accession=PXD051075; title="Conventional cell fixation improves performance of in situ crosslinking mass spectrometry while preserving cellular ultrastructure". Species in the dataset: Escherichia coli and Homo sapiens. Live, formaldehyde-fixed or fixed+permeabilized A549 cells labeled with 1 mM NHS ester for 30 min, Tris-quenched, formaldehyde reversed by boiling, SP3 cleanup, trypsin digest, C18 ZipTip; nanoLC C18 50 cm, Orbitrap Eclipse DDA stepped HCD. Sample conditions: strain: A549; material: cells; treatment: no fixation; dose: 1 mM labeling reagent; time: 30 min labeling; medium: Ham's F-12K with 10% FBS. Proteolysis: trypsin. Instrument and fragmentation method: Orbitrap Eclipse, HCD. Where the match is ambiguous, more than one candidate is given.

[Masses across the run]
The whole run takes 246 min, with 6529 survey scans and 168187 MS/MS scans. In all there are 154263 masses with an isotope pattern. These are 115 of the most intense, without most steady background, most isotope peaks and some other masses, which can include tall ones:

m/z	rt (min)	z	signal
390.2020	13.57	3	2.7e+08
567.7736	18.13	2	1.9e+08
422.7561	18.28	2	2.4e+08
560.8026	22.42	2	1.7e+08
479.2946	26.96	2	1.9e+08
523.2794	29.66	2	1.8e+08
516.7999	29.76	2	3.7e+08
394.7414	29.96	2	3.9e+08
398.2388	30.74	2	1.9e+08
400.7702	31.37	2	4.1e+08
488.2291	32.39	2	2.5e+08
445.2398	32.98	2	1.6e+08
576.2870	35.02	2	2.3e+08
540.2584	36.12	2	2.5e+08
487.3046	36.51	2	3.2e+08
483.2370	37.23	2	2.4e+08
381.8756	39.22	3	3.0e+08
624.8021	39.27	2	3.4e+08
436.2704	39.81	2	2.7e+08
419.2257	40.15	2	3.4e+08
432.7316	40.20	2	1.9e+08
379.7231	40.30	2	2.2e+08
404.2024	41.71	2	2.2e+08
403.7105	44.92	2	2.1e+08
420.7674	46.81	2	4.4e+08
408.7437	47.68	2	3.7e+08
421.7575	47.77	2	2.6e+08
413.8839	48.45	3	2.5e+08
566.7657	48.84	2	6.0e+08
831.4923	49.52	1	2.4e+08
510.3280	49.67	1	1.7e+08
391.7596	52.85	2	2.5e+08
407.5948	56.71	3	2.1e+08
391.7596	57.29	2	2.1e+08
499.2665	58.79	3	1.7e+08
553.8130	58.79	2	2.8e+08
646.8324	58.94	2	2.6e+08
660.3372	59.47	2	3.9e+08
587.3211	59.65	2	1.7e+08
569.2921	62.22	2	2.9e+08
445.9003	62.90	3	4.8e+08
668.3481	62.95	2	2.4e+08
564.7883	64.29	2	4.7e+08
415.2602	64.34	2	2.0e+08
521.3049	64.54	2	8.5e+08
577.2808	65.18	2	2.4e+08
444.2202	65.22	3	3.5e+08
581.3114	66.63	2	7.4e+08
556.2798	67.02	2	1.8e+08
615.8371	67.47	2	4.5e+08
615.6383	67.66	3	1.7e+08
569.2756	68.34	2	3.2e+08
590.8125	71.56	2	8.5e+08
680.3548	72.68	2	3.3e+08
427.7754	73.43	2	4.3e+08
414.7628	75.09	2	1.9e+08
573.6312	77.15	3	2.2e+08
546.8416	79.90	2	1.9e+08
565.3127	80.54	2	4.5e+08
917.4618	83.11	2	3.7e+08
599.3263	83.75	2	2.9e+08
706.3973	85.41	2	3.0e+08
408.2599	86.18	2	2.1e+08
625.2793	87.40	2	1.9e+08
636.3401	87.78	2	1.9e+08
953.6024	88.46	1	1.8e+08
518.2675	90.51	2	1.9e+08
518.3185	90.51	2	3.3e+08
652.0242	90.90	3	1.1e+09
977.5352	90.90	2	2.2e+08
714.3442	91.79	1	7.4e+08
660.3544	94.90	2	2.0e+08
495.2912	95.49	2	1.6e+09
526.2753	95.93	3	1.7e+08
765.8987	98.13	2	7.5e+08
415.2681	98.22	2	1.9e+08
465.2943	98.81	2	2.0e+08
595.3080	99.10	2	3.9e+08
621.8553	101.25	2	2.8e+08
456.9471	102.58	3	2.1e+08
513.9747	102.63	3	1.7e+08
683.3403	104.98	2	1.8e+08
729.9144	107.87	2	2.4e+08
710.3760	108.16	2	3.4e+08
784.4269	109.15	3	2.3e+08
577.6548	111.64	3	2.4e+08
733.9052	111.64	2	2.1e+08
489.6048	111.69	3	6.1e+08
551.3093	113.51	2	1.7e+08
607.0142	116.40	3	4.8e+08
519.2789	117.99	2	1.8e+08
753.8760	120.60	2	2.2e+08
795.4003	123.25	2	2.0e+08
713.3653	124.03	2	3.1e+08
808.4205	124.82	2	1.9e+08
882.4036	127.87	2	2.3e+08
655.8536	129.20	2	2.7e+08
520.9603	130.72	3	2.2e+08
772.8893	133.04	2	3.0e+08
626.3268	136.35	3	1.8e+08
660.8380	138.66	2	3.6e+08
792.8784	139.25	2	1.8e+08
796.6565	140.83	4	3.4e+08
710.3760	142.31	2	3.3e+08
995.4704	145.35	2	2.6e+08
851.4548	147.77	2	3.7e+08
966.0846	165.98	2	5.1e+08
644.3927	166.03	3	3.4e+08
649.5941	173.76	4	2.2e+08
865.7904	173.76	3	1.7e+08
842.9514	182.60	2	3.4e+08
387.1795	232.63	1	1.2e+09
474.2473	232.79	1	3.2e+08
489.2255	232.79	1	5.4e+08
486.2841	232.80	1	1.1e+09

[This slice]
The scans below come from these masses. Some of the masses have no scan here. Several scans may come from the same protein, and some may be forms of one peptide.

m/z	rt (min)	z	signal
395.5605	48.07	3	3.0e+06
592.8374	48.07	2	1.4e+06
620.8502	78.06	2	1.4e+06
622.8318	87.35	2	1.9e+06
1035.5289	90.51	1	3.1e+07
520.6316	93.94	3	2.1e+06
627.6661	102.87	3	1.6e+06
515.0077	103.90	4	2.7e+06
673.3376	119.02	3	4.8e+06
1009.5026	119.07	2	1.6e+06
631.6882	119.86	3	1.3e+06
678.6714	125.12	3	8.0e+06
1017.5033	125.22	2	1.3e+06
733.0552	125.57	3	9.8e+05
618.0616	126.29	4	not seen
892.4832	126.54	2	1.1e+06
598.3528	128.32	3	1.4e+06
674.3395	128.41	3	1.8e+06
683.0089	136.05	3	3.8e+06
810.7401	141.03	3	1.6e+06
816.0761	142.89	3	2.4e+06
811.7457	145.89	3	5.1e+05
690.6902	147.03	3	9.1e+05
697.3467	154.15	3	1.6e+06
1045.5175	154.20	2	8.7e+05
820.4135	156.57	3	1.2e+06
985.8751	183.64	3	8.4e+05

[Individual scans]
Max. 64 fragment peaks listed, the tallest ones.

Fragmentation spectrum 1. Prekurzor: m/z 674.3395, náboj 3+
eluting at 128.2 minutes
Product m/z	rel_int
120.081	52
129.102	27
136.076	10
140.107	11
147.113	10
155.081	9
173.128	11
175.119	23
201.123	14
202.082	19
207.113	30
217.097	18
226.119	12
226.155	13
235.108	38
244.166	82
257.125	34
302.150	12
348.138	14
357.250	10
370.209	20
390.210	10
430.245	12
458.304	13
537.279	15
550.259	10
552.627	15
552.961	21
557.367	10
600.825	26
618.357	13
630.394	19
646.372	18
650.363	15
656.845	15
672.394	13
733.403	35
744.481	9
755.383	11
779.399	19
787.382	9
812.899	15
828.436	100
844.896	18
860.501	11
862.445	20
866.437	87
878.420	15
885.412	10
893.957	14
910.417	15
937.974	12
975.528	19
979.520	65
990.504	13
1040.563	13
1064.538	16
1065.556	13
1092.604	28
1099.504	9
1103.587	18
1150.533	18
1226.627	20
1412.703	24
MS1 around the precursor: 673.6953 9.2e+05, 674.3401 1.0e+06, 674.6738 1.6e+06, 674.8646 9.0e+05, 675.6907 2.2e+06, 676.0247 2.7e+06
First choice: FSMPGFKGEGPDVDVTLPK (99%)
Protein: Neuroblast differentiation-associated protein AHNAK (AHNAK, Q09666)
Fragment annotation:
| m/z | ion |
|---|---|
| 120.081 | immonium F |
| 129.102 | y1-H2O |
| 147.113 | y1 |
| 207.113 | a2 |
| 217.097 | b2-H2O |
| 226.155 | y2-H2O |
| 235.108 | b2 |
| 244.166 | y2 |
| 302.150 | int. PGF |
| 348.138 | b3-H2O |
| 357.250 | y3 |
| 430.245 | int. PGFK |
| 552.627 | y16^3 |
| 552.961 | y16^3 M+1 |
| 557.367 | y5 |
| 672.394 | y6 |
| 828.436 | y16^2 |
| 893.957 | y17^2 |
| 1040.563 | y10 |
| 1226.627 | y12 |
Likely also present: AGQLLSELFTNR, 2+, precursor 674.86. Ions: y1 175.119, b3 257.125, b4 370.209, y3 390.210, y4 537.279, y5 650.363, y7 866.437, y8 979.520, y9 1092.604

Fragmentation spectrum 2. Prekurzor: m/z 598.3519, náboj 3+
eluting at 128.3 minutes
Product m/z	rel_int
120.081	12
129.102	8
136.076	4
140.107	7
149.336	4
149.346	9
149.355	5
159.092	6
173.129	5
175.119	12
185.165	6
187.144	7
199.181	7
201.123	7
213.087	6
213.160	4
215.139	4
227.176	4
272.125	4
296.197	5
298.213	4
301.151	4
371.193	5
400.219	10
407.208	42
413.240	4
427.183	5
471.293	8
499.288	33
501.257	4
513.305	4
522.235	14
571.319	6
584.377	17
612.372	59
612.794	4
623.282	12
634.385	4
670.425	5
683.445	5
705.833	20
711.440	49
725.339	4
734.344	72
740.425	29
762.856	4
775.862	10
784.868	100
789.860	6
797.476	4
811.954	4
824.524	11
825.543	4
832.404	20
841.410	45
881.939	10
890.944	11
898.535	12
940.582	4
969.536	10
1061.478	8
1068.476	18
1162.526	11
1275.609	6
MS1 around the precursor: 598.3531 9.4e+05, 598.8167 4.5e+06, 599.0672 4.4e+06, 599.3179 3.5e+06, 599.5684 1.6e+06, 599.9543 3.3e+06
First choice: ISIPDVDLDLKGPK(+56.03)VK (35%)
Protein: Neuroblast differentiation-associated protein AHNAK (AHNAK, Q09666), if the peptide is right
Fragment annotation:
| m/z | ion |
|---|---|
| 129.102 | y1-H2O |
| 173.129 | a2 |
| 201.123 | b2 |
| 296.197 | b3-H2O |
| 584.377 | y5 |
| 634.385 | y11^2 |
| 740.425 | y13^2 |
| 940.582 | y8 |

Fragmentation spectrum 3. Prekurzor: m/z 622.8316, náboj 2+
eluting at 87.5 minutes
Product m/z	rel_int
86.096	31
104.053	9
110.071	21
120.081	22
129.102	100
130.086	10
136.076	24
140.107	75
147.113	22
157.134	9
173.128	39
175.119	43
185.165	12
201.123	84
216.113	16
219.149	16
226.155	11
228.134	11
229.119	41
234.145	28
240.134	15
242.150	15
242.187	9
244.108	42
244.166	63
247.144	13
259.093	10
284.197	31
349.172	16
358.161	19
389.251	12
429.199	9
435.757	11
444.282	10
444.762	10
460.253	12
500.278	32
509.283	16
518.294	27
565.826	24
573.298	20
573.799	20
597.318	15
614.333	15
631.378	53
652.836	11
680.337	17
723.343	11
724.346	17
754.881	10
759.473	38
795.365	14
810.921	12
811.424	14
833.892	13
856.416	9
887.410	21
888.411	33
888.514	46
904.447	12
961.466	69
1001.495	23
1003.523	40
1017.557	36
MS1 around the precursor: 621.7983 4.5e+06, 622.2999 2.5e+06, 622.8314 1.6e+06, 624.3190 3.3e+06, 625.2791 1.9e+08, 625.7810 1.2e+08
First choice: VK(+56.03)GDMDVSLPK (90%)
Protein: Neuroblast differentiation-associated protein AHNAK (AHNAK, Q09666)
Fragment annotation:
| m/z | ion |
|---|---|
| 86.096 | immonium L/I |
| 104.053 | immonium M |
| 129.102 | y1-H2O |
| 130.086 | y1-NH3 |
| 147.113 | y1 |
| 226.155 | y2-H2O |
| 244.166 | y2 |
| 284.197 | b2 |
| 444.282 | y4 |
| 573.298 | y10^2 |
| 573.799 | y10^2 M+1 |
| 887.410 | y8-NH3 |
| 888.411 | b8 |
| 904.447 | y8 |
| 961.466 | y9 |
| 1001.495 | b9 |

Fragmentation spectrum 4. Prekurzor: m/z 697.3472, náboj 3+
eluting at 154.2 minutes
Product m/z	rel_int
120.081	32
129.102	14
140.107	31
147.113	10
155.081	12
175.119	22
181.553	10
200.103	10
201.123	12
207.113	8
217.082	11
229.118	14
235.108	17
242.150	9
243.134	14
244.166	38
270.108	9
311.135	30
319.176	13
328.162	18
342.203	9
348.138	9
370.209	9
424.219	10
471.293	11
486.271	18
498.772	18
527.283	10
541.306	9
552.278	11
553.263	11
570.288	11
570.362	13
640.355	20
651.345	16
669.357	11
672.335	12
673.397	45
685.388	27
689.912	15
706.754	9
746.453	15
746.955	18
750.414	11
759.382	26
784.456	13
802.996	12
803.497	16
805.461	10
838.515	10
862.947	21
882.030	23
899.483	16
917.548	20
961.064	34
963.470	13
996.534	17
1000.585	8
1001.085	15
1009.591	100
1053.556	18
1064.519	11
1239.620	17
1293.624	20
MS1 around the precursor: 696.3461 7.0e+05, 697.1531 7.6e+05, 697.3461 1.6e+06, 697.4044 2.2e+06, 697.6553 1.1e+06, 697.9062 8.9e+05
First choice: FSMPGFK(+56.03)GEGPDVDVNLPK (90%)
Protein: Neuroblast differentiation-associated protein AHNAK (AHNAK, Q09666)
Fragment annotation:
| m/z | ion |
|---|---|
| 120.081 | immonium F |
| 129.102 | y1-H2O |
| 147.113 | y1 |
| 207.113 | a2 |
| 235.108 | b2 |
| 244.166 | y2 |
| 270.108 | int. GPD |
| 348.138 | b3-H2O |
| 471.293 | y4 |
| 486.271 | int. PGFK(+56.03) |
| 498.772 | y9^2 |
| 527.283 | y10^2 |
| 570.362 | y5 |
| 672.335 | int. PGFK(+56.03)GE |
| 685.388 | y6 |
| 784.456 | y7 |
| 862.947 | y16^2 |
| 899.483 | y8 |
| 996.534 | y9 |
| 1053.556 | y10 |
| 1239.620 | y12 |

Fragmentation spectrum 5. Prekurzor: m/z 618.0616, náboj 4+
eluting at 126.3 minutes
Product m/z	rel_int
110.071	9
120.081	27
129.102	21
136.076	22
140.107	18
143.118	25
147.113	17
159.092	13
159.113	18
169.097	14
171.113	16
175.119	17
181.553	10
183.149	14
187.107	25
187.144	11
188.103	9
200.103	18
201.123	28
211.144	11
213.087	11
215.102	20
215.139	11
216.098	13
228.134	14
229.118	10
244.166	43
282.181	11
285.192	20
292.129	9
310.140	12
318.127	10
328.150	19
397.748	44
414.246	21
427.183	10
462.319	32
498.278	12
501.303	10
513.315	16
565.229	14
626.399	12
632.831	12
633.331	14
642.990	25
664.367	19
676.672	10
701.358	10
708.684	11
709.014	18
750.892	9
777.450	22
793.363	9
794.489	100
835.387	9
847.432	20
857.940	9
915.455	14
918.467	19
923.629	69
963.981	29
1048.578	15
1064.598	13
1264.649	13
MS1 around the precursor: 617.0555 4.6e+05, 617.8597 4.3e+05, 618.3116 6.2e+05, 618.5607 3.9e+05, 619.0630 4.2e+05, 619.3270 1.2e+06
First choice: VDINTPDVDVHGPDWHLK(+56.03)MPK (80%)
Protein: Neuroblast differentiation-associated protein AHNAK (AHNAK, Q09666), if the peptide is right
Fragment annotation:
| m/z | ion |
|---|---|
| 110.071 | immonium H |
| 129.102 | y1-H2O |
| 147.113 | y1 |
| 159.092 | immonium W |
| 187.107 | a2 |
| 215.102 | b2 |
| 244.166 | y2 |
| 427.183 | int. PDVD |
| 498.278 | y7^2 |
| 632.831 | y10^2 |
| 633.331 | y10^2 M+1 |
| 642.990 | y16^3 |
| 676.672 | y17^3 |
| 701.358 | y11^2 |
| 750.892 | y12^2 |
| 857.940 | y14^2 |
| 915.455 | y15^2 |
| 963.981 | y16^2 |
| 1264.649 | y10 |

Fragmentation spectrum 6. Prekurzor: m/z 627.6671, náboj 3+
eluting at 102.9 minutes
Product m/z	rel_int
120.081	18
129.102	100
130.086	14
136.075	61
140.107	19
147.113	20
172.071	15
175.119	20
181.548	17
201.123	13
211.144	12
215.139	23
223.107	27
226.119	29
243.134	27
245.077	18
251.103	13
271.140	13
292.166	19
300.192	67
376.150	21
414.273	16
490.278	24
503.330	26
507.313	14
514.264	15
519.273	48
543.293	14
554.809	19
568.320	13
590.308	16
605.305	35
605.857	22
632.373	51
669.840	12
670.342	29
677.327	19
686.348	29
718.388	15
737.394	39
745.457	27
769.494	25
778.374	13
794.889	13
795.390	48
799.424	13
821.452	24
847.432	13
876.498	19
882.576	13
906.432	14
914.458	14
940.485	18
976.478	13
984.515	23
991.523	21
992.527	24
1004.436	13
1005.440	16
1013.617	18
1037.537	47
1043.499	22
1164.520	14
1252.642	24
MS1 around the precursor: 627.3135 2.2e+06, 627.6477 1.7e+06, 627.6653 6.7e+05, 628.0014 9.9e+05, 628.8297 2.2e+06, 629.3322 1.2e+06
First choice: LPQFGISTPGSDLHVNAK (90%)
Protein: Neuroblast differentiation-associated protein AHNAK (AHNAK, Q09666)
Fragment annotation:
| m/z | ion |
|---|---|
| 120.081 | immonium F |
| 129.102 | y1-H2O |
| 130.086 | y1-NH3 |
| 147.113 | y1 |
| 201.123 | y2-NH3 |
| 211.144 | b2 |
| 519.273 | y10^2 |
| 543.293 | b5 |
| 568.320 | y5 |
| 940.485 | y9 |
| 1037.537 | y10 |
Likely also present: RLDEYTQEEIDAFPR, 3+, precursor 627.97. Ions: y1 175.119, y4 490.278, b4 514.264, y5 605.305, b5 677.327, y6 718.388, b6 778.374, y7 847.432, b7 906.432, y8 976.478, b9 1164.520

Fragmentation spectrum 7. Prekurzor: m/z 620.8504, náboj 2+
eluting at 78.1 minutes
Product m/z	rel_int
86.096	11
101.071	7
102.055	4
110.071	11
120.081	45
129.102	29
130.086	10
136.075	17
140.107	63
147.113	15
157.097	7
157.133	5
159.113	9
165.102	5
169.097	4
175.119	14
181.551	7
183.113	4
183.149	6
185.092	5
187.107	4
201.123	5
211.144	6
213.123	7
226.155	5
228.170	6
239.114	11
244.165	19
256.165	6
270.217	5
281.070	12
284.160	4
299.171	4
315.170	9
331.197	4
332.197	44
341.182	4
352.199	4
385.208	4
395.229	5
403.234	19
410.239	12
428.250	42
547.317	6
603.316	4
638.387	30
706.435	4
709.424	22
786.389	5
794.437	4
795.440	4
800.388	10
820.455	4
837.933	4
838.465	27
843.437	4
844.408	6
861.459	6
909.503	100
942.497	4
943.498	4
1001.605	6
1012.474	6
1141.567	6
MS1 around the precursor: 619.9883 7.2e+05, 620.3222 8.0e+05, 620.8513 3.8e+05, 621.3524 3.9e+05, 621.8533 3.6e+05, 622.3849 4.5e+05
First choice: FK(+56.03)AEAPLPSPK (90%)
Protein: Neuroblast differentiation-associated protein AHNAK (AHNAK, Q09666)
Fragment annotation:
| m/z | ion |
|---|---|
| 86.096 | immonium L/I |
| 102.055 | immonium E |
| 120.081 | immonium F |
| 129.102 | y1-H2O |
| 130.086 | y1-NH3 |
| 147.113 | y1 |
| 157.097 | int. PS-CO |
| 169.097 | int. AP |
| 183.149 | int. PL-CO |
| 185.092 | int. PS |
| 211.144 | int. PL |
| 226.155 | y2-H2O |
| 228.170 | int. K(+56.03)A-CO |
| 244.165 | y2 |
| 256.165 | int. K(+56.03)A |
| 315.170 | b2-NH3 |
| 331.197 | y3 |
| 332.197 | b2 |
| 385.208 | int. K(+56.03)AE |
| 395.229 | int. PLPS |
| 403.234 | b3 |
| 410.239 | y4-H2O |
| 428.250 | y4 |
| 547.317 | y10^2 |
| 603.316 | b5 |
| 638.387 | y6 |
| 709.424 | y7 |
| 795.440 | b7-H2O |
| 820.455 | y8-H2O |
| 838.465 | y8 |
| 909.503 | y9 |

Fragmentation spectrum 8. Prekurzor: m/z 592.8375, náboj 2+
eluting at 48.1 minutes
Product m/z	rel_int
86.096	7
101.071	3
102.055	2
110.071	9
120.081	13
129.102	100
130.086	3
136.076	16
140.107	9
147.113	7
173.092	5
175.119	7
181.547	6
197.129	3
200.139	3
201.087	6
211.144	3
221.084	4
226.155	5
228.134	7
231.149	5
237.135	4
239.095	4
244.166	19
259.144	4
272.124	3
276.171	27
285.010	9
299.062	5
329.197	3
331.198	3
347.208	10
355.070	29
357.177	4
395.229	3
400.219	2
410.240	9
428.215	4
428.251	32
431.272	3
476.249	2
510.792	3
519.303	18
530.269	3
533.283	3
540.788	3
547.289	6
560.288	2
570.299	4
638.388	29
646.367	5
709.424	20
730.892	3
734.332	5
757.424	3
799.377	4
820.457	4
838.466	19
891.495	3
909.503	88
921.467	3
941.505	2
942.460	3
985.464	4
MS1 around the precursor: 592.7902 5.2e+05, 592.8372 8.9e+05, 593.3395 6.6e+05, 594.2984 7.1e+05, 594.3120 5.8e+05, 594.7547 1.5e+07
Relative to scan 7, the neutral mass is about 56.03 Da lighter. Shared peaks include that scan's y1, y2, y3, y4, y6, y7, y8 and y9. Moved by the same mass, divided by the ion's charge: that scan's b2 to 276.171, b3 to 347.208, b5 to 547.289, y10^2 to 519.303.
First choice: FKAEAPLPSPK (99%)
Protein: Neuroblast differentiation-associated protein AHNAK (AHNAK, Q09666)
Fragment annotation:
| m/z | ion |
|---|---|
| 86.096 | immonium L/I |
| 102.055 | immonium E |
| 120.081 | immonium F |
| 129.102 | y1-H2O |
| 130.086 | y1-NH3 |
| 147.113 | y1 |
| 173.092 | int. AE-CO |
| 200.139 | int. KA |
| 201.087 | int. AE |
| 211.144 | int. PL |
| 226.155 | y2-H2O |
| 244.166 | y2 |
| 259.144 | b2-NH3 |
| 272.124 | int. AEA |
| 276.171 | b2 |
| 329.197 | b3-H2O |
| 331.198 | y3 |
| 347.208 | b3 |
| 395.229 | int. PLPS |
| 400.219 | int. KAEA |
| 410.240 | y4-H2O |
| 428.251 | y4 |
| 476.249 | b4 |
| 510.792 | y10-NH3^2 |
| 519.303 | y10^2 |
| 547.289 | b5 |
| 638.388 | y6 |
| 709.424 | y7 |
| 757.424 | b7 |
| 820.457 | y8-H2O |
| 838.466 | y8 |
| 891.495 | y9-H2O |
| 909.503 | y9 |
| 941.505 | b9 |

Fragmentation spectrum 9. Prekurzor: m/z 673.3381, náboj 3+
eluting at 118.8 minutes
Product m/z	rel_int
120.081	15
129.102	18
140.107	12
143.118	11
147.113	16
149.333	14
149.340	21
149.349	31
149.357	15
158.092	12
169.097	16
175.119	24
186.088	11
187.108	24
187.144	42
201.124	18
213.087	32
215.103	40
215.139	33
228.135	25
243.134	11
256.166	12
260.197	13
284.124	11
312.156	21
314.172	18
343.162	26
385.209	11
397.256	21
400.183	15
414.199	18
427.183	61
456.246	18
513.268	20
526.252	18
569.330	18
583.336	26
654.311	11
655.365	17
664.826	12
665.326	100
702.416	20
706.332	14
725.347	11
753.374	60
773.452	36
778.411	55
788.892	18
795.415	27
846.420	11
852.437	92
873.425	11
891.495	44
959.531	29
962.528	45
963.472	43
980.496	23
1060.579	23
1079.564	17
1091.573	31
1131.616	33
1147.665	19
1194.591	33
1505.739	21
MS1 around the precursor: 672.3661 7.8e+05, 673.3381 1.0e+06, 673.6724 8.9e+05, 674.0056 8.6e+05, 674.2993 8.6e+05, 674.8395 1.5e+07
First choice: VDINAPDVDVQGPDWHLK (99%)
Protein: Neuroblast differentiation-associated protein AHNAK (AHNAK, Q09666)
Fragment annotation:
| m/z | ion |
|---|---|
| 129.102 | y1-H2O |
| 147.113 | y1 |
| 187.108 | a2 |
| 215.103 | b2 |
| 260.197 | y2 |
| 284.124 | int. APD |
| 312.156 | int. PDV |
| 314.172 | int. VDV |
| 343.162 | int. DIN |
| 397.256 | y3 |
| 400.183 | int. DVQG |
| 414.199 | int. DINA |
| 427.183 | int. PDVD |
| 513.268 | b5 |
| 526.252 | int. PDVDV |
| 583.336 | y4 |
| 654.311 | int. PDVDVQ |
| 725.347 | b7 |
| 753.374 | y13^2 |
| 788.892 | y14^2 |
| 795.415 | y6 |
| 852.437 | y7 |
| 963.472 | y8-NH3 |
| 980.496 | y8 |
| 1079.564 | y9 |
| 1194.591 | y10 |
| 1505.739 | y13 |
Likely also present: AALEALLPYTER, 2+, precursor 673.87. Ions: y1 175.119, b3 256.166, b4 385.209, b5 456.246, b6 569.330, y5 665.326, y6 778.411, y7 891.495, y8 962.528, y9 1091.573

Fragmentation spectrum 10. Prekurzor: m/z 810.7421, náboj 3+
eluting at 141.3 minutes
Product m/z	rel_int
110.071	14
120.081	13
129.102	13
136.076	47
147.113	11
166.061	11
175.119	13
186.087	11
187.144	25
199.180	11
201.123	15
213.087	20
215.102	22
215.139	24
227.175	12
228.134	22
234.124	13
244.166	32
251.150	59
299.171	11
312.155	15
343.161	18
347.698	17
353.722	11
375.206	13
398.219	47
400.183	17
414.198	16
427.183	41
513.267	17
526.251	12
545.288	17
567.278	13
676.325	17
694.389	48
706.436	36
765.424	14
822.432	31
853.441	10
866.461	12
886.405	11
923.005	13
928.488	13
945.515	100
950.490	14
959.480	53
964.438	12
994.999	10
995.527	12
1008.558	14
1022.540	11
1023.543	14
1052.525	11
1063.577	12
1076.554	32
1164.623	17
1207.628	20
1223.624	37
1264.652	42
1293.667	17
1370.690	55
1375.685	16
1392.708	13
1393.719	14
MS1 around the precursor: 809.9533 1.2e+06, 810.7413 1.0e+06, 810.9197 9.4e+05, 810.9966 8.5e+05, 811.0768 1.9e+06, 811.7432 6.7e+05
Compared with scan 9, the neutral mass is about 412.21 Da heavier. Shared peaks include scan 9's b2, b5 and y1. Shifted by that mass, divided by the ion's charge: scan 9's y6 to 1207.628 (y9 here), y7 to 1264.652 (y10 here), y8 to 1392.708 (y11 here), y13^2 to 959.480 (y16^2 here), y14^2 to 994.999 (y17^2 here).
First choice: VDINAPDVDVQGPDWHLK(+56.03)MPK (85%)
Protein: Neuroblast differentiation-associated protein AHNAK (AHNAK, Q09666)
Fragment annotation:
| m/z | ion |
|---|---|
| 110.071 | immonium H |
| 129.102 | y1-H2O |
| 147.113 | y1 |
| 215.102 | b2 |
| 244.166 | y2 |
| 299.171 | int. INA |
| 312.155 | int. PDV |
| 343.161 | int. DIN |
| 375.206 | y3 |
| 400.183 | int. DVQG |
| 414.198 | int. DINA |
| 427.183 | int. PDVD |
| 513.267 | b5 |
| 526.251 | int. PDVDV |
| 853.441 | y14^2 |
| 959.480 | y16^2 |
| 994.999 | y17^2 |
| 1207.628 | y9 |
| 1264.652 | y10 |
| 1375.685 | y11-NH3 |
| 1392.708 | y11 |
| 1393.719 | y11 M+1 |

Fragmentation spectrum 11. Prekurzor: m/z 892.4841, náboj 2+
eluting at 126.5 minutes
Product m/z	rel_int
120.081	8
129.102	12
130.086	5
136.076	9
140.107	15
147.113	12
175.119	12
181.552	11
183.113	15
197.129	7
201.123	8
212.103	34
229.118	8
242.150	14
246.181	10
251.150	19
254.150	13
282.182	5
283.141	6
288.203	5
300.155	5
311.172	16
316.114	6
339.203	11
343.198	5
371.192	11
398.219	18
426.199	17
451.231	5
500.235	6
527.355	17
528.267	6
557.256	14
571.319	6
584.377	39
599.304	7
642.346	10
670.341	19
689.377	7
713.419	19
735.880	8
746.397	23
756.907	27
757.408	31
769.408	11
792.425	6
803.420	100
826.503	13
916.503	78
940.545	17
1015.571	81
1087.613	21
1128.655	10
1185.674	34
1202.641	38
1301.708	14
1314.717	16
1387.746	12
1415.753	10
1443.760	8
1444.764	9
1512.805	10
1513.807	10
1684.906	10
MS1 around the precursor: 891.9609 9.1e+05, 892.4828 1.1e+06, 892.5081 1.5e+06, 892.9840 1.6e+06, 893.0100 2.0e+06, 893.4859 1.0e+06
First choice: ISAPNVDFNLEGPK(+56.03)VK (90%)
Protein: Neuroblast differentiation-associated protein AHNAK (AHNAK, Q09666)
Fragment annotation:
| m/z | ion |
|---|---|
| 120.081 | immonium F |
| 129.102 | y1-H2O |
| 130.086 | y1-NH3 |
| 147.113 | y1 |
| 183.113 | b2-H2O |
| 201.123 | b2 |
| 246.181 | y2 |
| 254.150 | b3-H2O |
| 283.141 | int. APN |
| 300.155 | int. LEG |
| 311.172 | int. PNV |
| 339.203 | int. GPK(+56.03) |
| 426.199 | int. PNVD |
| 527.355 | y4 |
| 584.377 | y5 |
| 713.419 | y6 |
| 756.907 | y13^2 |
| 757.408 | y13^2 M+1 |
| 792.425 | y14^2 |
| 826.503 | y7 |
| 940.545 | y8 |
| 1087.613 | y9 |
| 1202.641 | y10 |
| 1301.708 | y11 |
| 1415.753 | y12 |
| 1512.805 | y13 |
| 1513.807 | y13 M+1 |

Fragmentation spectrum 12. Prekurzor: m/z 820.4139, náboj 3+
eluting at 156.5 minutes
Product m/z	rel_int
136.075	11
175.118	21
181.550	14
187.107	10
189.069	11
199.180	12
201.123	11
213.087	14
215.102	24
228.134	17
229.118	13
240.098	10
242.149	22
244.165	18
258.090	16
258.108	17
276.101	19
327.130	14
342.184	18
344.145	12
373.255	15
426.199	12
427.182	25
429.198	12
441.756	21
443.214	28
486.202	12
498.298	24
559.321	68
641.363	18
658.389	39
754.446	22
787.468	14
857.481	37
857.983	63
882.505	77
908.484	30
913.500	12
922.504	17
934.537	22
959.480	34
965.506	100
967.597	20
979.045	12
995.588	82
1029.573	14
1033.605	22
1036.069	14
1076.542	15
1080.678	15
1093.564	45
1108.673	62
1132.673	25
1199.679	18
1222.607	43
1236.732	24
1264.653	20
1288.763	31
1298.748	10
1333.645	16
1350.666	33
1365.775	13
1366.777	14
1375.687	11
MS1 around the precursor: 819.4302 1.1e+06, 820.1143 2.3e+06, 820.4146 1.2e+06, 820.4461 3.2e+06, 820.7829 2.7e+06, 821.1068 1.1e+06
First choice: VDIDVPDVDVQGPDWHLK(+56.03)MPK (40%)
Protein: Neuroblast differentiation-associated protein AHNAK (AHNAK, Q09666), if the peptide is right
Fragment annotation:
| m/z | ion |
|---|---|
| 187.107 | a2 |
| 215.102 | b2 |
| 244.165 | y2 |
| 443.214 | b4 |
| 959.480 | y16^2 |
| 1264.653 | y10 |
| 1375.687 | y11-NH3 |

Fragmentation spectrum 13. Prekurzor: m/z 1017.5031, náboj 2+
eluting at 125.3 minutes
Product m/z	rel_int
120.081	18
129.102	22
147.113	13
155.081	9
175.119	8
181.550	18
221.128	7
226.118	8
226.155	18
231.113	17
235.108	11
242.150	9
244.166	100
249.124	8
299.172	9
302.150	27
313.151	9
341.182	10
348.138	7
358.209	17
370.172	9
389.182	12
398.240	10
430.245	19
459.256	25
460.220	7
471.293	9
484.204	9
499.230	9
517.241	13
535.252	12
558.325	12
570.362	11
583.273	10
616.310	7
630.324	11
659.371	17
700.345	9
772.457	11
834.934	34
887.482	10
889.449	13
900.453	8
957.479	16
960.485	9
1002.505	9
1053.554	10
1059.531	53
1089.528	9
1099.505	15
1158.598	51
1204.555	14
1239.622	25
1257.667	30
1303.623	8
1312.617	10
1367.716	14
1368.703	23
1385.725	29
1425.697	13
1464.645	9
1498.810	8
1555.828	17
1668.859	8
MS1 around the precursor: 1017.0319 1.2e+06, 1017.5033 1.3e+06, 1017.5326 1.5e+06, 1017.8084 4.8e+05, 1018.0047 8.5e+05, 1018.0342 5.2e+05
Against scan 4, the neutral mass is about 56.03 Da lighter. Recurring here: that scan's b2, y1, y2, y4, y5, y10 and y12. Shifted by that mass, divided by the ion's charge: scan 4's y16^2 to 834.934.
First choice: FSMPGFKGEGPDVDVNLPK (95%)
Protein: Neuroblast differentiation-associated protein AHNAK (AHNAK, Q09666)
Fragment annotation:
| m/z | ion |
|---|---|
| 120.081 | immonium F |
| 129.102 | y1-H2O |
| 147.113 | y1 |
| 226.155 | y2-H2O |
| 235.108 | b2 |
| 244.166 | y2 |
| 302.150 | int. PGF |
| 348.138 | b3-H2O |
| 430.245 | int. PGFK |
| 471.293 | y4 |
| 570.362 | y5 |
| 616.310 | int. PGFKGE |
| 834.934 | y16^2 |
| 900.453 | y17^2 |
| 1053.554 | y10 |
| 1239.622 | y12 |
| 1367.716 | y13 |
| 1464.645 | b14 |
| 1668.859 | y16 |
Likely also present: SGAHSFISGLPQGYDTEVDEAGSQLSGGQR, 3+, precursor 1017.47. Ions: y1 175.119, b7 700.345, y9 889.449, b10 957.479, y10 960.485, y11 1089.528, y12 1204.555, y13 1303.623

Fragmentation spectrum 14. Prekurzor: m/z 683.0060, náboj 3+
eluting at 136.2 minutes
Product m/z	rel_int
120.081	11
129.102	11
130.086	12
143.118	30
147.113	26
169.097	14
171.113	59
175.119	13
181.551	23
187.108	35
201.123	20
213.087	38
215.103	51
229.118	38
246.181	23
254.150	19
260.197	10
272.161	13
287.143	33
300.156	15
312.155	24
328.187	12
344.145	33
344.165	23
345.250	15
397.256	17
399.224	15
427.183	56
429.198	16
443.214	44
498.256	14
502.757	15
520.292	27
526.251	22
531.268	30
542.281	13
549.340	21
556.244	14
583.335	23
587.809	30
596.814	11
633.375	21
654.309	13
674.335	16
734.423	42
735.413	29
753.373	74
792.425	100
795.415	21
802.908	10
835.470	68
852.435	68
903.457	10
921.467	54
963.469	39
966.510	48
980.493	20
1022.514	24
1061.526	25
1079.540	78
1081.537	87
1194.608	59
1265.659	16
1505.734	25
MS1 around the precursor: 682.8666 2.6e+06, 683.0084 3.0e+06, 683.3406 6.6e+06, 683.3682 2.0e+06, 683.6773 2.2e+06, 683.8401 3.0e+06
First choice: VDIDVPDVDVQGPDWHLK (99%)
Protein: Neuroblast differentiation-associated protein AHNAK (AHNAK, Q09666)
Fragment annotation:
| m/z | ion |
|---|---|
| 129.102 | y1-H2O |
| 130.086 | y1-NH3 |
| 147.113 | y1 |
| 187.108 | a2 |
| 215.103 | b2 |
| 260.197 | y2 |
| 312.155 | int. DVP |
| 328.187 | b3 |
| 344.145 | int. DID |
| 397.256 | y3 |
| 427.183 | int. DVPD |
| 429.198 | int. DVDV |
| 443.214 | b4 |
| 526.251 | int. PDVDV |
| 542.281 | b5 |
| 583.335 | y4 |
| 654.309 | int. PDVDVQ |
| 753.373 | y13^2 |
| 795.415 | y6 |
| 802.908 | y14^2 |
| 852.435 | y7 |
| 963.469 | y8-NH3 |
| 980.493 | y8 |
| 1505.734 | y13 |
Likely also present: VALDMTTLTIMR, 2+, precursor 682.87. Ions: b2 171.113, y1 175.119, b4 399.224, y4 520.292, y5 633.375, y6 734.423, y7 835.470, y8 966.510, y9 1081.537, y11 1265.659

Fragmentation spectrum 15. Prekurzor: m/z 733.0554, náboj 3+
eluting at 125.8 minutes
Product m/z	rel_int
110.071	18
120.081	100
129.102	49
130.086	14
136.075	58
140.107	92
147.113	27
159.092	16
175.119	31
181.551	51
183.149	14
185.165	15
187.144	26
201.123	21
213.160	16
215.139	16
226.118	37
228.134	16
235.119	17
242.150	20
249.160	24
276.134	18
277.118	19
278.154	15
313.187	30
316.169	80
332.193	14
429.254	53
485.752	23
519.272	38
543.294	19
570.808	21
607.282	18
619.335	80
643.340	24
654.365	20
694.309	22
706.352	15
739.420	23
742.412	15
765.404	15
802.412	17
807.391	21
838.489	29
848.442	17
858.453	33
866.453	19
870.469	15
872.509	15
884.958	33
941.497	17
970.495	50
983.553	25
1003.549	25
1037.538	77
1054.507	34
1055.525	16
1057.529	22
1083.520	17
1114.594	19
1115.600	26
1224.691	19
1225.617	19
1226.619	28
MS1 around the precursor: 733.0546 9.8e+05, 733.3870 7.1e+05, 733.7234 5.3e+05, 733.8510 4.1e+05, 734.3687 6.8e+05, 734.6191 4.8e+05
First choice: MK(+56.03)LPQFGISTPGSDLHVNAK via the M+1 peak (40%)
Protein: Neuroblast differentiation-associated protein AHNAK (AHNAK, Q09666), if the peptide is right
Fragment annotation:
| m/z | ion |
|---|---|
| 110.071 | immonium H |
| 120.081 | immonium F |
| 129.102 | y1-H2O |
| 130.086 | y1-NH3 |
| 147.113 | y1 |
| 201.123 | y2-NH3 |
| 316.169 | b2 |
| 332.193 | y3 |
| 429.254 | b3 |
| 519.272 | y10^2 |
| 543.294 | int. PQFGI |
| 607.282 | int. PGSDLH |
| 654.365 | b5 |
| 858.453 | b7 |
| 1037.538 | y10 |
| 1225.617 | y12 |
| 1226.619 | y12 M+1 |

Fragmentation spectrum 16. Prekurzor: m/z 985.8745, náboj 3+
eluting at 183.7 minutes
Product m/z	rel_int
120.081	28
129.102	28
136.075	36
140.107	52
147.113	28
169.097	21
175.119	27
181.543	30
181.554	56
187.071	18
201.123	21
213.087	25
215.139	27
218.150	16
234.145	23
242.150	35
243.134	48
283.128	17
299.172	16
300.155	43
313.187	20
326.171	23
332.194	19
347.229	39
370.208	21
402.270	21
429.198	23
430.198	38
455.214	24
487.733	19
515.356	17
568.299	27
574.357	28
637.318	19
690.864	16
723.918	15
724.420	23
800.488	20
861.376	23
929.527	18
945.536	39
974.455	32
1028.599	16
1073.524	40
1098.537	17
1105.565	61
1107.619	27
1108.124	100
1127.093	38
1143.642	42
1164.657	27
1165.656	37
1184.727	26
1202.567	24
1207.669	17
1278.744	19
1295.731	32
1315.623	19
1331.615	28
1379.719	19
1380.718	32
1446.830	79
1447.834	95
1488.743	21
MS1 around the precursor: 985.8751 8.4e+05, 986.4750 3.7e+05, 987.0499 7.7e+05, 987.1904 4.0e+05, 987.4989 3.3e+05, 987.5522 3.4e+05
First choice: LEGELQAPDLELSLPAIH(+57.02)VEGLDIKAK (20%); or LEGELQAPDLELSLPAIHVEGLDIK(+57.02)AK (10%); or LEGELQAPDLELSLPAIHVE(+57.02)GLDIKAK (10%)
Protein: Neuroblast differentiation-associated protein AHNAK (AHNAK, Q09666), if the peptide is right
Fragment annotation for the first candidate:
| m/z | ion |
|---|---|
| 129.102 | y1-H2O |
| 147.113 | y1 |
| 201.123 | y2-NH3 |
| 215.139 | a2 |
| 218.150 | y2 |
| 243.134 | b2 |
| 300.155 | b3 |
| 313.187 | int. LQA |
| 326.171 | int. PDL |
| 429.198 | b4 |
| 455.214 | int. PDLE |
| 568.299 | int. PDLEL |
| 574.357 | y5 |
| 724.420 | y13^2 |
| 945.536 | y17^2 |
| 1108.124 | y20^2 |
| 1143.642 | y21^2 |
| 1207.669 | y22^2 |
| 1447.834 | y13 |

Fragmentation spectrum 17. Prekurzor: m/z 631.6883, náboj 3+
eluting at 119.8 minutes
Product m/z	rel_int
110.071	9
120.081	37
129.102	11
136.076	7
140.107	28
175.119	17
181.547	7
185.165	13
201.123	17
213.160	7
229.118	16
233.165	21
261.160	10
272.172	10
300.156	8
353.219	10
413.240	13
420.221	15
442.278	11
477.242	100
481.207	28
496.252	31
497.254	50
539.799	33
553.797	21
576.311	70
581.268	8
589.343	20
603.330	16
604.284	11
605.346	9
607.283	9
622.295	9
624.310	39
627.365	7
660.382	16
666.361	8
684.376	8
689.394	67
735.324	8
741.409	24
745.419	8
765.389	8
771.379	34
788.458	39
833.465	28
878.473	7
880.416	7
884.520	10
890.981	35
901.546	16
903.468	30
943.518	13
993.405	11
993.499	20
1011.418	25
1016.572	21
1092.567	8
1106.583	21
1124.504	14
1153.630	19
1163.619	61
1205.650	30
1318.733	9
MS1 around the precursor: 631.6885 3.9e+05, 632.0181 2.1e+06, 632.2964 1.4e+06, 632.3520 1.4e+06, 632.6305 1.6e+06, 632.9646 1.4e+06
First choice: APK(+56.03)ISMPEVDLNLKGPK (30%)
Protein: Neuroblast differentiation-associated protein AHNAK (AHNAK, Q09666), if the peptide is right
Fragment annotation:
| m/z | ion |
|---|---|
| 129.102 | y1-H2O |
| 353.219 | b3 |
| 605.346 | y11^2 |
| 666.361 | b6-H2O |
| 684.376 | b6 |
| 884.520 | y8 |

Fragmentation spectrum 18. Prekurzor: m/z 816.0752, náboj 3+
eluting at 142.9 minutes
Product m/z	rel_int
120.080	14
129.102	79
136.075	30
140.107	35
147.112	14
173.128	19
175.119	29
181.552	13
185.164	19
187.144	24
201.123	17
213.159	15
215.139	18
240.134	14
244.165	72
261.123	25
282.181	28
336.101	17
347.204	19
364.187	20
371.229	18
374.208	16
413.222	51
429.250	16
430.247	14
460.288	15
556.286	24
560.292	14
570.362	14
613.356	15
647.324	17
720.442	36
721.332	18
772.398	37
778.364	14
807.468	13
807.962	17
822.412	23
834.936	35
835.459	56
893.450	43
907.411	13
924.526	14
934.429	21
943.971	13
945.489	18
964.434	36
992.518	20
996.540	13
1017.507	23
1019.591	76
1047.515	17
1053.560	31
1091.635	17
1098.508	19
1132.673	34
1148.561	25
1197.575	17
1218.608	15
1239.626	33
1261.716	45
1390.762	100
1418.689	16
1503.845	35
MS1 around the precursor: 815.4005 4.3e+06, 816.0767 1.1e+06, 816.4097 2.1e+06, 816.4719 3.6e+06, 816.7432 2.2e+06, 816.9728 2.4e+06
First choice: MPK(+56.03)FSMPGFKGEGPDVDVNLPK (35%)
Protein: Neuroblast differentiation-associated protein AHNAK (AHNAK, Q09666), if the peptide is right
Fragment annotation:
| m/z | ion |
|---|---|
| 120.080 | immonium F |
| 129.102 | y1-H2O |
| 147.112 | y1 |
| 244.165 | y2 |
| 413.222 | b3 |
| 429.250 | int. PK(+56.03)F |
| 430.247 | int. PGFK |
| 560.292 | b4 |
| 570.362 | y5 |
| 647.324 | b5 |
| 772.398 | y21^3 |
| 778.364 | b6 |
| 834.936 | y16^2 |
| 943.971 | y18^2 |
| 996.540 | y9 |
| 1017.507 | y19^2 |
| 1053.560 | y10 |
| 1239.626 | y12 |

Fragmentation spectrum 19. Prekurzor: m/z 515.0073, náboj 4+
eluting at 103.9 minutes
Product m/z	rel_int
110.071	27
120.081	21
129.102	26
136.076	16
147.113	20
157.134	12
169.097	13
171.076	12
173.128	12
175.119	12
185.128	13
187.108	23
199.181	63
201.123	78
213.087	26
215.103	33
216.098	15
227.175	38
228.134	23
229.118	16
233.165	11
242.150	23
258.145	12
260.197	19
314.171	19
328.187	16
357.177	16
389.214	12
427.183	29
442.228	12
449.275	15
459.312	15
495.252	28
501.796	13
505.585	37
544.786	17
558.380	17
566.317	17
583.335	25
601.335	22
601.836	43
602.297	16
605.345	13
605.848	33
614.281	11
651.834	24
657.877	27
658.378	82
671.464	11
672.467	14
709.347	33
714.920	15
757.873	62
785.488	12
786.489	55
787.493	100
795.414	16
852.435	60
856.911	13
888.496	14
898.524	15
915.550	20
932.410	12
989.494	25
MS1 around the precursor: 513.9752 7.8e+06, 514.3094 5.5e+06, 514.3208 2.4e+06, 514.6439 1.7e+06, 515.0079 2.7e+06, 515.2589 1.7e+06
First choice: VDINTPDVDVHGPDWHLK (99%)
Protein: Neuroblast differentiation-associated protein AHNAK (AHNAK, Q09666)
Fragment annotation:
| m/z | ion |
|---|---|
| 110.071 | immonium H |
| 129.102 | y1-H2O |
| 147.113 | y1 |
| 187.108 | a2 |
| 215.103 | b2 |
| 260.197 | y2 |
| 314.171 | int. VDV |
| 328.187 | b3 |
| 427.183 | int. PDVD |
| 442.228 | b4 |
| 495.252 | y8^2 |
| 505.585 | y13^3 |
| 544.786 | y9^2 |
| 583.335 | y4 |
| 602.297 | y10^2 |
| 651.834 | y11^2 |
| 709.347 | y12^2 |
| 757.873 | y13^2 |
| 795.414 | y6 |
| 852.435 | y7 |
| 856.911 | y15-NH3^2 |
| 989.494 | y8 |

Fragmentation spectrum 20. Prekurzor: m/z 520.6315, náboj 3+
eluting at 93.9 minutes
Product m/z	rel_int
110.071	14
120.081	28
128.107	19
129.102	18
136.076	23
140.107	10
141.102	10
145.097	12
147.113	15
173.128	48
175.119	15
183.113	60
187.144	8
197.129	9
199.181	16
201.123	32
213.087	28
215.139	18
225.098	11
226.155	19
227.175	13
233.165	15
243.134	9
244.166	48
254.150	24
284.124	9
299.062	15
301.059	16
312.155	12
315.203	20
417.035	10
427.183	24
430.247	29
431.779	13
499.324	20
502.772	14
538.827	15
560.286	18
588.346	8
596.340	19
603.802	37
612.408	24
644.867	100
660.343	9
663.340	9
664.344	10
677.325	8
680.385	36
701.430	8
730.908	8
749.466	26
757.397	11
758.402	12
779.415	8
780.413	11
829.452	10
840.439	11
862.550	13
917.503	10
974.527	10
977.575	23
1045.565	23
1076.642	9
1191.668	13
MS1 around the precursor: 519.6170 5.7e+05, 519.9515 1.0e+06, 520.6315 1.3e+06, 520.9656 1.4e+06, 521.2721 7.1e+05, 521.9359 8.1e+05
First choice: VTAPDVDLHLK(+56.03)APK (90%)
Protein: Neuroblast differentiation-associated protein AHNAK (AHNAK, Q09666)
Fragment annotation:
| m/z | ion |
|---|---|
| 110.071 | immonium H |
| 129.102 | y1-H2O |
| 147.113 | y1 |
| 173.128 | a2 |
| 183.113 | b2-H2O |
| 201.123 | b2 |
| 213.087 | int. PD |
| 226.155 | y2-H2O |
| 244.166 | y2 |
| 254.150 | b3-H2O |
| 284.124 | int. APD |
| 312.155 | int. PDV |
| 315.203 | y3 |
| 427.183 | int. PDVD |
| 430.247 | y11^3 |
| 431.779 | y7^2 |
| 499.324 | y4 |
| 538.827 | y9^2 |
| 596.340 | y10^2 |
| 612.408 | y5 |
| 644.867 | y11^2 |
| 677.325 | int. PDVDLH |
| 680.385 | y12^2 |
| 730.908 | y13^2 |
| 749.466 | y6 |
| 862.550 | y7 |
| 977.575 | y8 |
| 1076.642 | y9 |
| 1191.668 | y10 |

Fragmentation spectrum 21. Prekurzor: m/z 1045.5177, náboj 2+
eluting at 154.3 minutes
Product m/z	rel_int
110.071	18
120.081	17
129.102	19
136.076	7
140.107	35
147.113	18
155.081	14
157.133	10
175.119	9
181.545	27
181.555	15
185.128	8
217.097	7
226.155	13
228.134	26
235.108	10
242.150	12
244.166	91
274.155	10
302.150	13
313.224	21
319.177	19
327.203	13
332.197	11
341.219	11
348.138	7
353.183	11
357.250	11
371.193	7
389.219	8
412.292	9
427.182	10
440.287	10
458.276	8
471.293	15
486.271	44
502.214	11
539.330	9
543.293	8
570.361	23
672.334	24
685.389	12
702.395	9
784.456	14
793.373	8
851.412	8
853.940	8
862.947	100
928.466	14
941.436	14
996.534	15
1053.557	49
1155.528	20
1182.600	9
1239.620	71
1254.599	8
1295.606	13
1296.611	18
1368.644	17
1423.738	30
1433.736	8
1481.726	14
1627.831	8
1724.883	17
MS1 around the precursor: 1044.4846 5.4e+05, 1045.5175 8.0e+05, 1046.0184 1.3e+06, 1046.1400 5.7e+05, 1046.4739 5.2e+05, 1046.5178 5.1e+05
Same neutral mass as scan 4, in a different charge state and at about the same time. Recurring here: that scan's y4, y5, y6, y7, y9, y10, y12 and y16^2.
First choice: FSMPGFK(+56.03)GEGPDVDVNLPK (90%)
Protein: Neuroblast differentiation-associated protein AHNAK (AHNAK, Q09666)
Fragment annotation:
| m/z | ion |
|---|---|
| 120.081 | immonium F |
| 129.102 | y1-H2O |
| 147.113 | y1 |
| 155.081 | int. PG |
| 217.097 | b2-H2O |
| 226.155 | y2-H2O |
| 228.134 | int. NL |
| 235.108 | b2 |
| 242.150 | int. K(+56.03)G |
| 244.166 | y2 |
| 302.150 | int. PGF |
| 327.203 | int. VNL |
| 332.197 | int. FK(+56.03) |
| 348.138 | b3-H2O |
| 353.183 | int. K(+56.03)GE-H2O |
| 357.250 | y3 |
| 371.193 | int. K(+56.03)GE |
| 389.219 | int. GFK(+56.03) |
| 427.182 | int. PDVD |
| 471.293 | y4 |
| 486.271 | int. PGFK(+56.03) |
| 502.214 | b5-H2O |
| 543.293 | int. PGFK(+56.03)G |
| 570.361 | y5 |
| 672.334 | int. PGFK(+56.03)GE |
| 685.389 | y6 |
| 784.456 | y7 |
| 851.412 | b7 |
| 853.940 | y16-H2O^2 |
| 862.947 | y16^2 |
| 928.466 | y17^2 |
| 996.534 | y9 |
| 1053.557 | y10 |
| 1182.600 | y11 |
| 1239.620 | y12 |
| 1423.738 | y13 |
| 1627.831 | y15 |
| 1724.883 | y16 |

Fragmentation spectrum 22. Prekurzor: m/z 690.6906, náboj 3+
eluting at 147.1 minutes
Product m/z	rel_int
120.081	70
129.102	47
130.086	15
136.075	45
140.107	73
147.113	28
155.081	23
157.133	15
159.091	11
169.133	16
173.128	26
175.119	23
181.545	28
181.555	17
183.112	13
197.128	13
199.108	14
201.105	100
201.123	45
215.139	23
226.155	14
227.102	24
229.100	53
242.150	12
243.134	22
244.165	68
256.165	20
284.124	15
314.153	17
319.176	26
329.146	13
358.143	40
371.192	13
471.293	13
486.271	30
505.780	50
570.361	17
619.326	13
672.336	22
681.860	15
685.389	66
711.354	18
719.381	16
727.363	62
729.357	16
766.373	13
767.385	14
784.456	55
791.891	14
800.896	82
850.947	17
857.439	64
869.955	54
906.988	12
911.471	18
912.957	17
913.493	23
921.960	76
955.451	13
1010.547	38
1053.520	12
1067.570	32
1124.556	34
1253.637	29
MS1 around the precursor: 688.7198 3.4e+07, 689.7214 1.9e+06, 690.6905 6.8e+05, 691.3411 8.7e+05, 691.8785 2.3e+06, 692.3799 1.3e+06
First choice: ISMPGFK(+56.03)GEGPEVDVNLPK (90%)
Protein: Neuroblast differentiation-associated protein AHNAK (AHNAK, Q09666)
Fragment annotation:
| m/z | ion |
|---|---|
| 120.081 | immonium F |
| 129.102 | y1-H2O |
| 130.086 | y1-NH3 |
| 147.113 | y1 |
| 173.128 | a2 |
| 183.112 | b2-H2O |
| 201.123 | b2 |
| 226.155 | y2-H2O |
| 244.165 | y2 |
| 284.124 | int. EGP |
| 314.153 | b3-H2O |
| 329.146 | int. DVN |
| 371.192 | int. K(+56.03)GE |
| 471.293 | y4 |
| 486.271 | int. PGFK(+56.03) |
| 505.780 | y9^2 |
| 570.361 | y5 |
| 672.336 | int. PGFK(+56.03)GE |
| 685.389 | y6 |
| 719.381 | y13^2 |
| 784.456 | y7 |
| 869.955 | y16^2 |
| 913.493 | y8 |
| 1010.547 | y9 |
| 1067.570 | y10 |
| 1253.637 | y12 |

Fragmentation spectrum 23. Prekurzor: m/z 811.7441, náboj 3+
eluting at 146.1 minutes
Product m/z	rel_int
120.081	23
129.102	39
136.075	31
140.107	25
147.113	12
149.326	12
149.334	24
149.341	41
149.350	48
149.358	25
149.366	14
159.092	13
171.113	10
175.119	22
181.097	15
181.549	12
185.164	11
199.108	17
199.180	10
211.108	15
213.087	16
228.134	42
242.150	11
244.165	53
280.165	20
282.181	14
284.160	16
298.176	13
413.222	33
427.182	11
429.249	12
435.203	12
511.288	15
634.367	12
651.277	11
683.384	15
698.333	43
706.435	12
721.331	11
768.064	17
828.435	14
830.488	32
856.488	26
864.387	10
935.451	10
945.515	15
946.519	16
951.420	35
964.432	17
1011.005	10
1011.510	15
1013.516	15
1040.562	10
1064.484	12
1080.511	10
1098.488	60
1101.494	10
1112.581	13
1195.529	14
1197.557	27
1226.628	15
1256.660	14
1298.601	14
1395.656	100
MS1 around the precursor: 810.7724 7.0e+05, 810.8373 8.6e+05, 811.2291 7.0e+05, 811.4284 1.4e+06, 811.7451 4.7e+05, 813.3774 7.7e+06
First choice: MPK(+56.03)FSMPGFKGEGPDVDVTLPK (40%)
Protein: Neuroblast differentiation-associated protein AHNAK (AHNAK, Q09666), if the peptide is right
Fragment annotation:
| m/z | ion |
|---|---|
| 120.081 | immonium F |
| 129.102 | y1-H2O |
| 147.113 | y1 |
| 244.165 | y2 |
| 413.222 | b3 |
| 768.064 | y21^3 |
| 828.435 | y16^2 |
| 1011.005 | y19^2 |
| 1011.510 | y19^2 M+1 |
| 1040.562 | y10 |
| 1226.628 | y12 |

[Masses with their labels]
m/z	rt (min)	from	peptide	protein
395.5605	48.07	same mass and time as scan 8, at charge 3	FKAEAPLPSPK	AHNAK
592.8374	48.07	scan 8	FKAEAPLPSPK	AHNAK
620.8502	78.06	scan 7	FK(+56.03)AEAPLPSPK	AHNAK
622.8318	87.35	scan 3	VK(+56.03)GDMDVSLPK	AHNAK
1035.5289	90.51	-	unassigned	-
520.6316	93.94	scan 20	VTAPDVDLHLK(+56.03)APK	AHNAK
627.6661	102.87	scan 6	LPQFGISTPGSDLHVNAK	AHNAK
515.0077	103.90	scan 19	VDINTPDVDVHGPDWHLK	AHNAK
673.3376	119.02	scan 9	VDINAPDVDVQGPDWHLK	AHNAK
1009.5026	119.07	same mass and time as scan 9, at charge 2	VDINAPDVDVQGPDWHLK	AHNAK
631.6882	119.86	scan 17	APK(+56.03)ISMPEVDLNLKGPK (only a guess)	AHNAK, if the peptide is right
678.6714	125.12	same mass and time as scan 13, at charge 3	FSMPGFKGEGPDVDVNLPK	AHNAK
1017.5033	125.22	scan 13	FSMPGFKGEGPDVDVNLPK	AHNAK
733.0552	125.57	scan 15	MK(+56.03)LPQFGISTPGSDLHVNAK via the M+1 peak (only a guess)	AHNAK, if the peptide is right
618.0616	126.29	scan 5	VDINTPDVDVHGPDWHLK(+56.03)MPK (uncertain)	AHNAK, if the peptide is right
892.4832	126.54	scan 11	ISAPNVDFNLEGPK(+56.03)VK	AHNAK
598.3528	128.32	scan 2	ISIPDVDLDLKGPK(+56.03)VK (only a guess)	AHNAK, if the peptide is right
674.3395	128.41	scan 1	FSMPGFKGEGPDVDVTLPK	AHNAK
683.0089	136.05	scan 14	VDIDVPDVDVQGPDWHLK	AHNAK
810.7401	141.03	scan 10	VDINAPDVDVQGPDWHLK(+56.03)MPK	AHNAK
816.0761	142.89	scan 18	MPK(+56.03)FSMPGFKGEGPDVDVNLPK (only a guess)	AHNAK, if the peptide is right
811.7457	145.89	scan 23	MPK(+56.03)FSMPGFKGEGPDVDVTLPK (only a guess)	AHNAK, if the peptide is right
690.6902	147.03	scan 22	ISMPGFK(+56.03)GEGPEVDVNLPK	AHNAK
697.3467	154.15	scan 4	FSMPGFK(+56.03)GEGPDVDVNLPK	AHNAK
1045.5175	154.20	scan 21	FSMPGFK(+56.03)GEGPDVDVNLPK	AHNAK
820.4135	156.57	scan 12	VDIDVPDVDVQGPDWHLK(+56.03)MPK (only a guess)	AHNAK, if the peptide is right
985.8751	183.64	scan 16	LEGELQAPDLELSLPAIH(+57.02)VEGLDIKAK (only a guess)	AHNAK, if the peptide is right

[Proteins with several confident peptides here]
- Scans 1, 3, 4, 6, 7, 8, 9, 10, 11, 13, 14, 19, 20, 21 and 22: 12 peptides of Neuroblast differentiation-associated protein AHNAK (AHNAK, Q09666). These scans cover residues 3030-3048, 3105-3115, 3132-3152, 3158-3176, 4170-4187, 4324-4342, 4762-4779, 4916-4929, 5102-5112, 5408-5425 and 5447-5462 of its 5890 residues. Scans 2, 5, 12, 15, 16, 17, 18 and 23 may belong here too.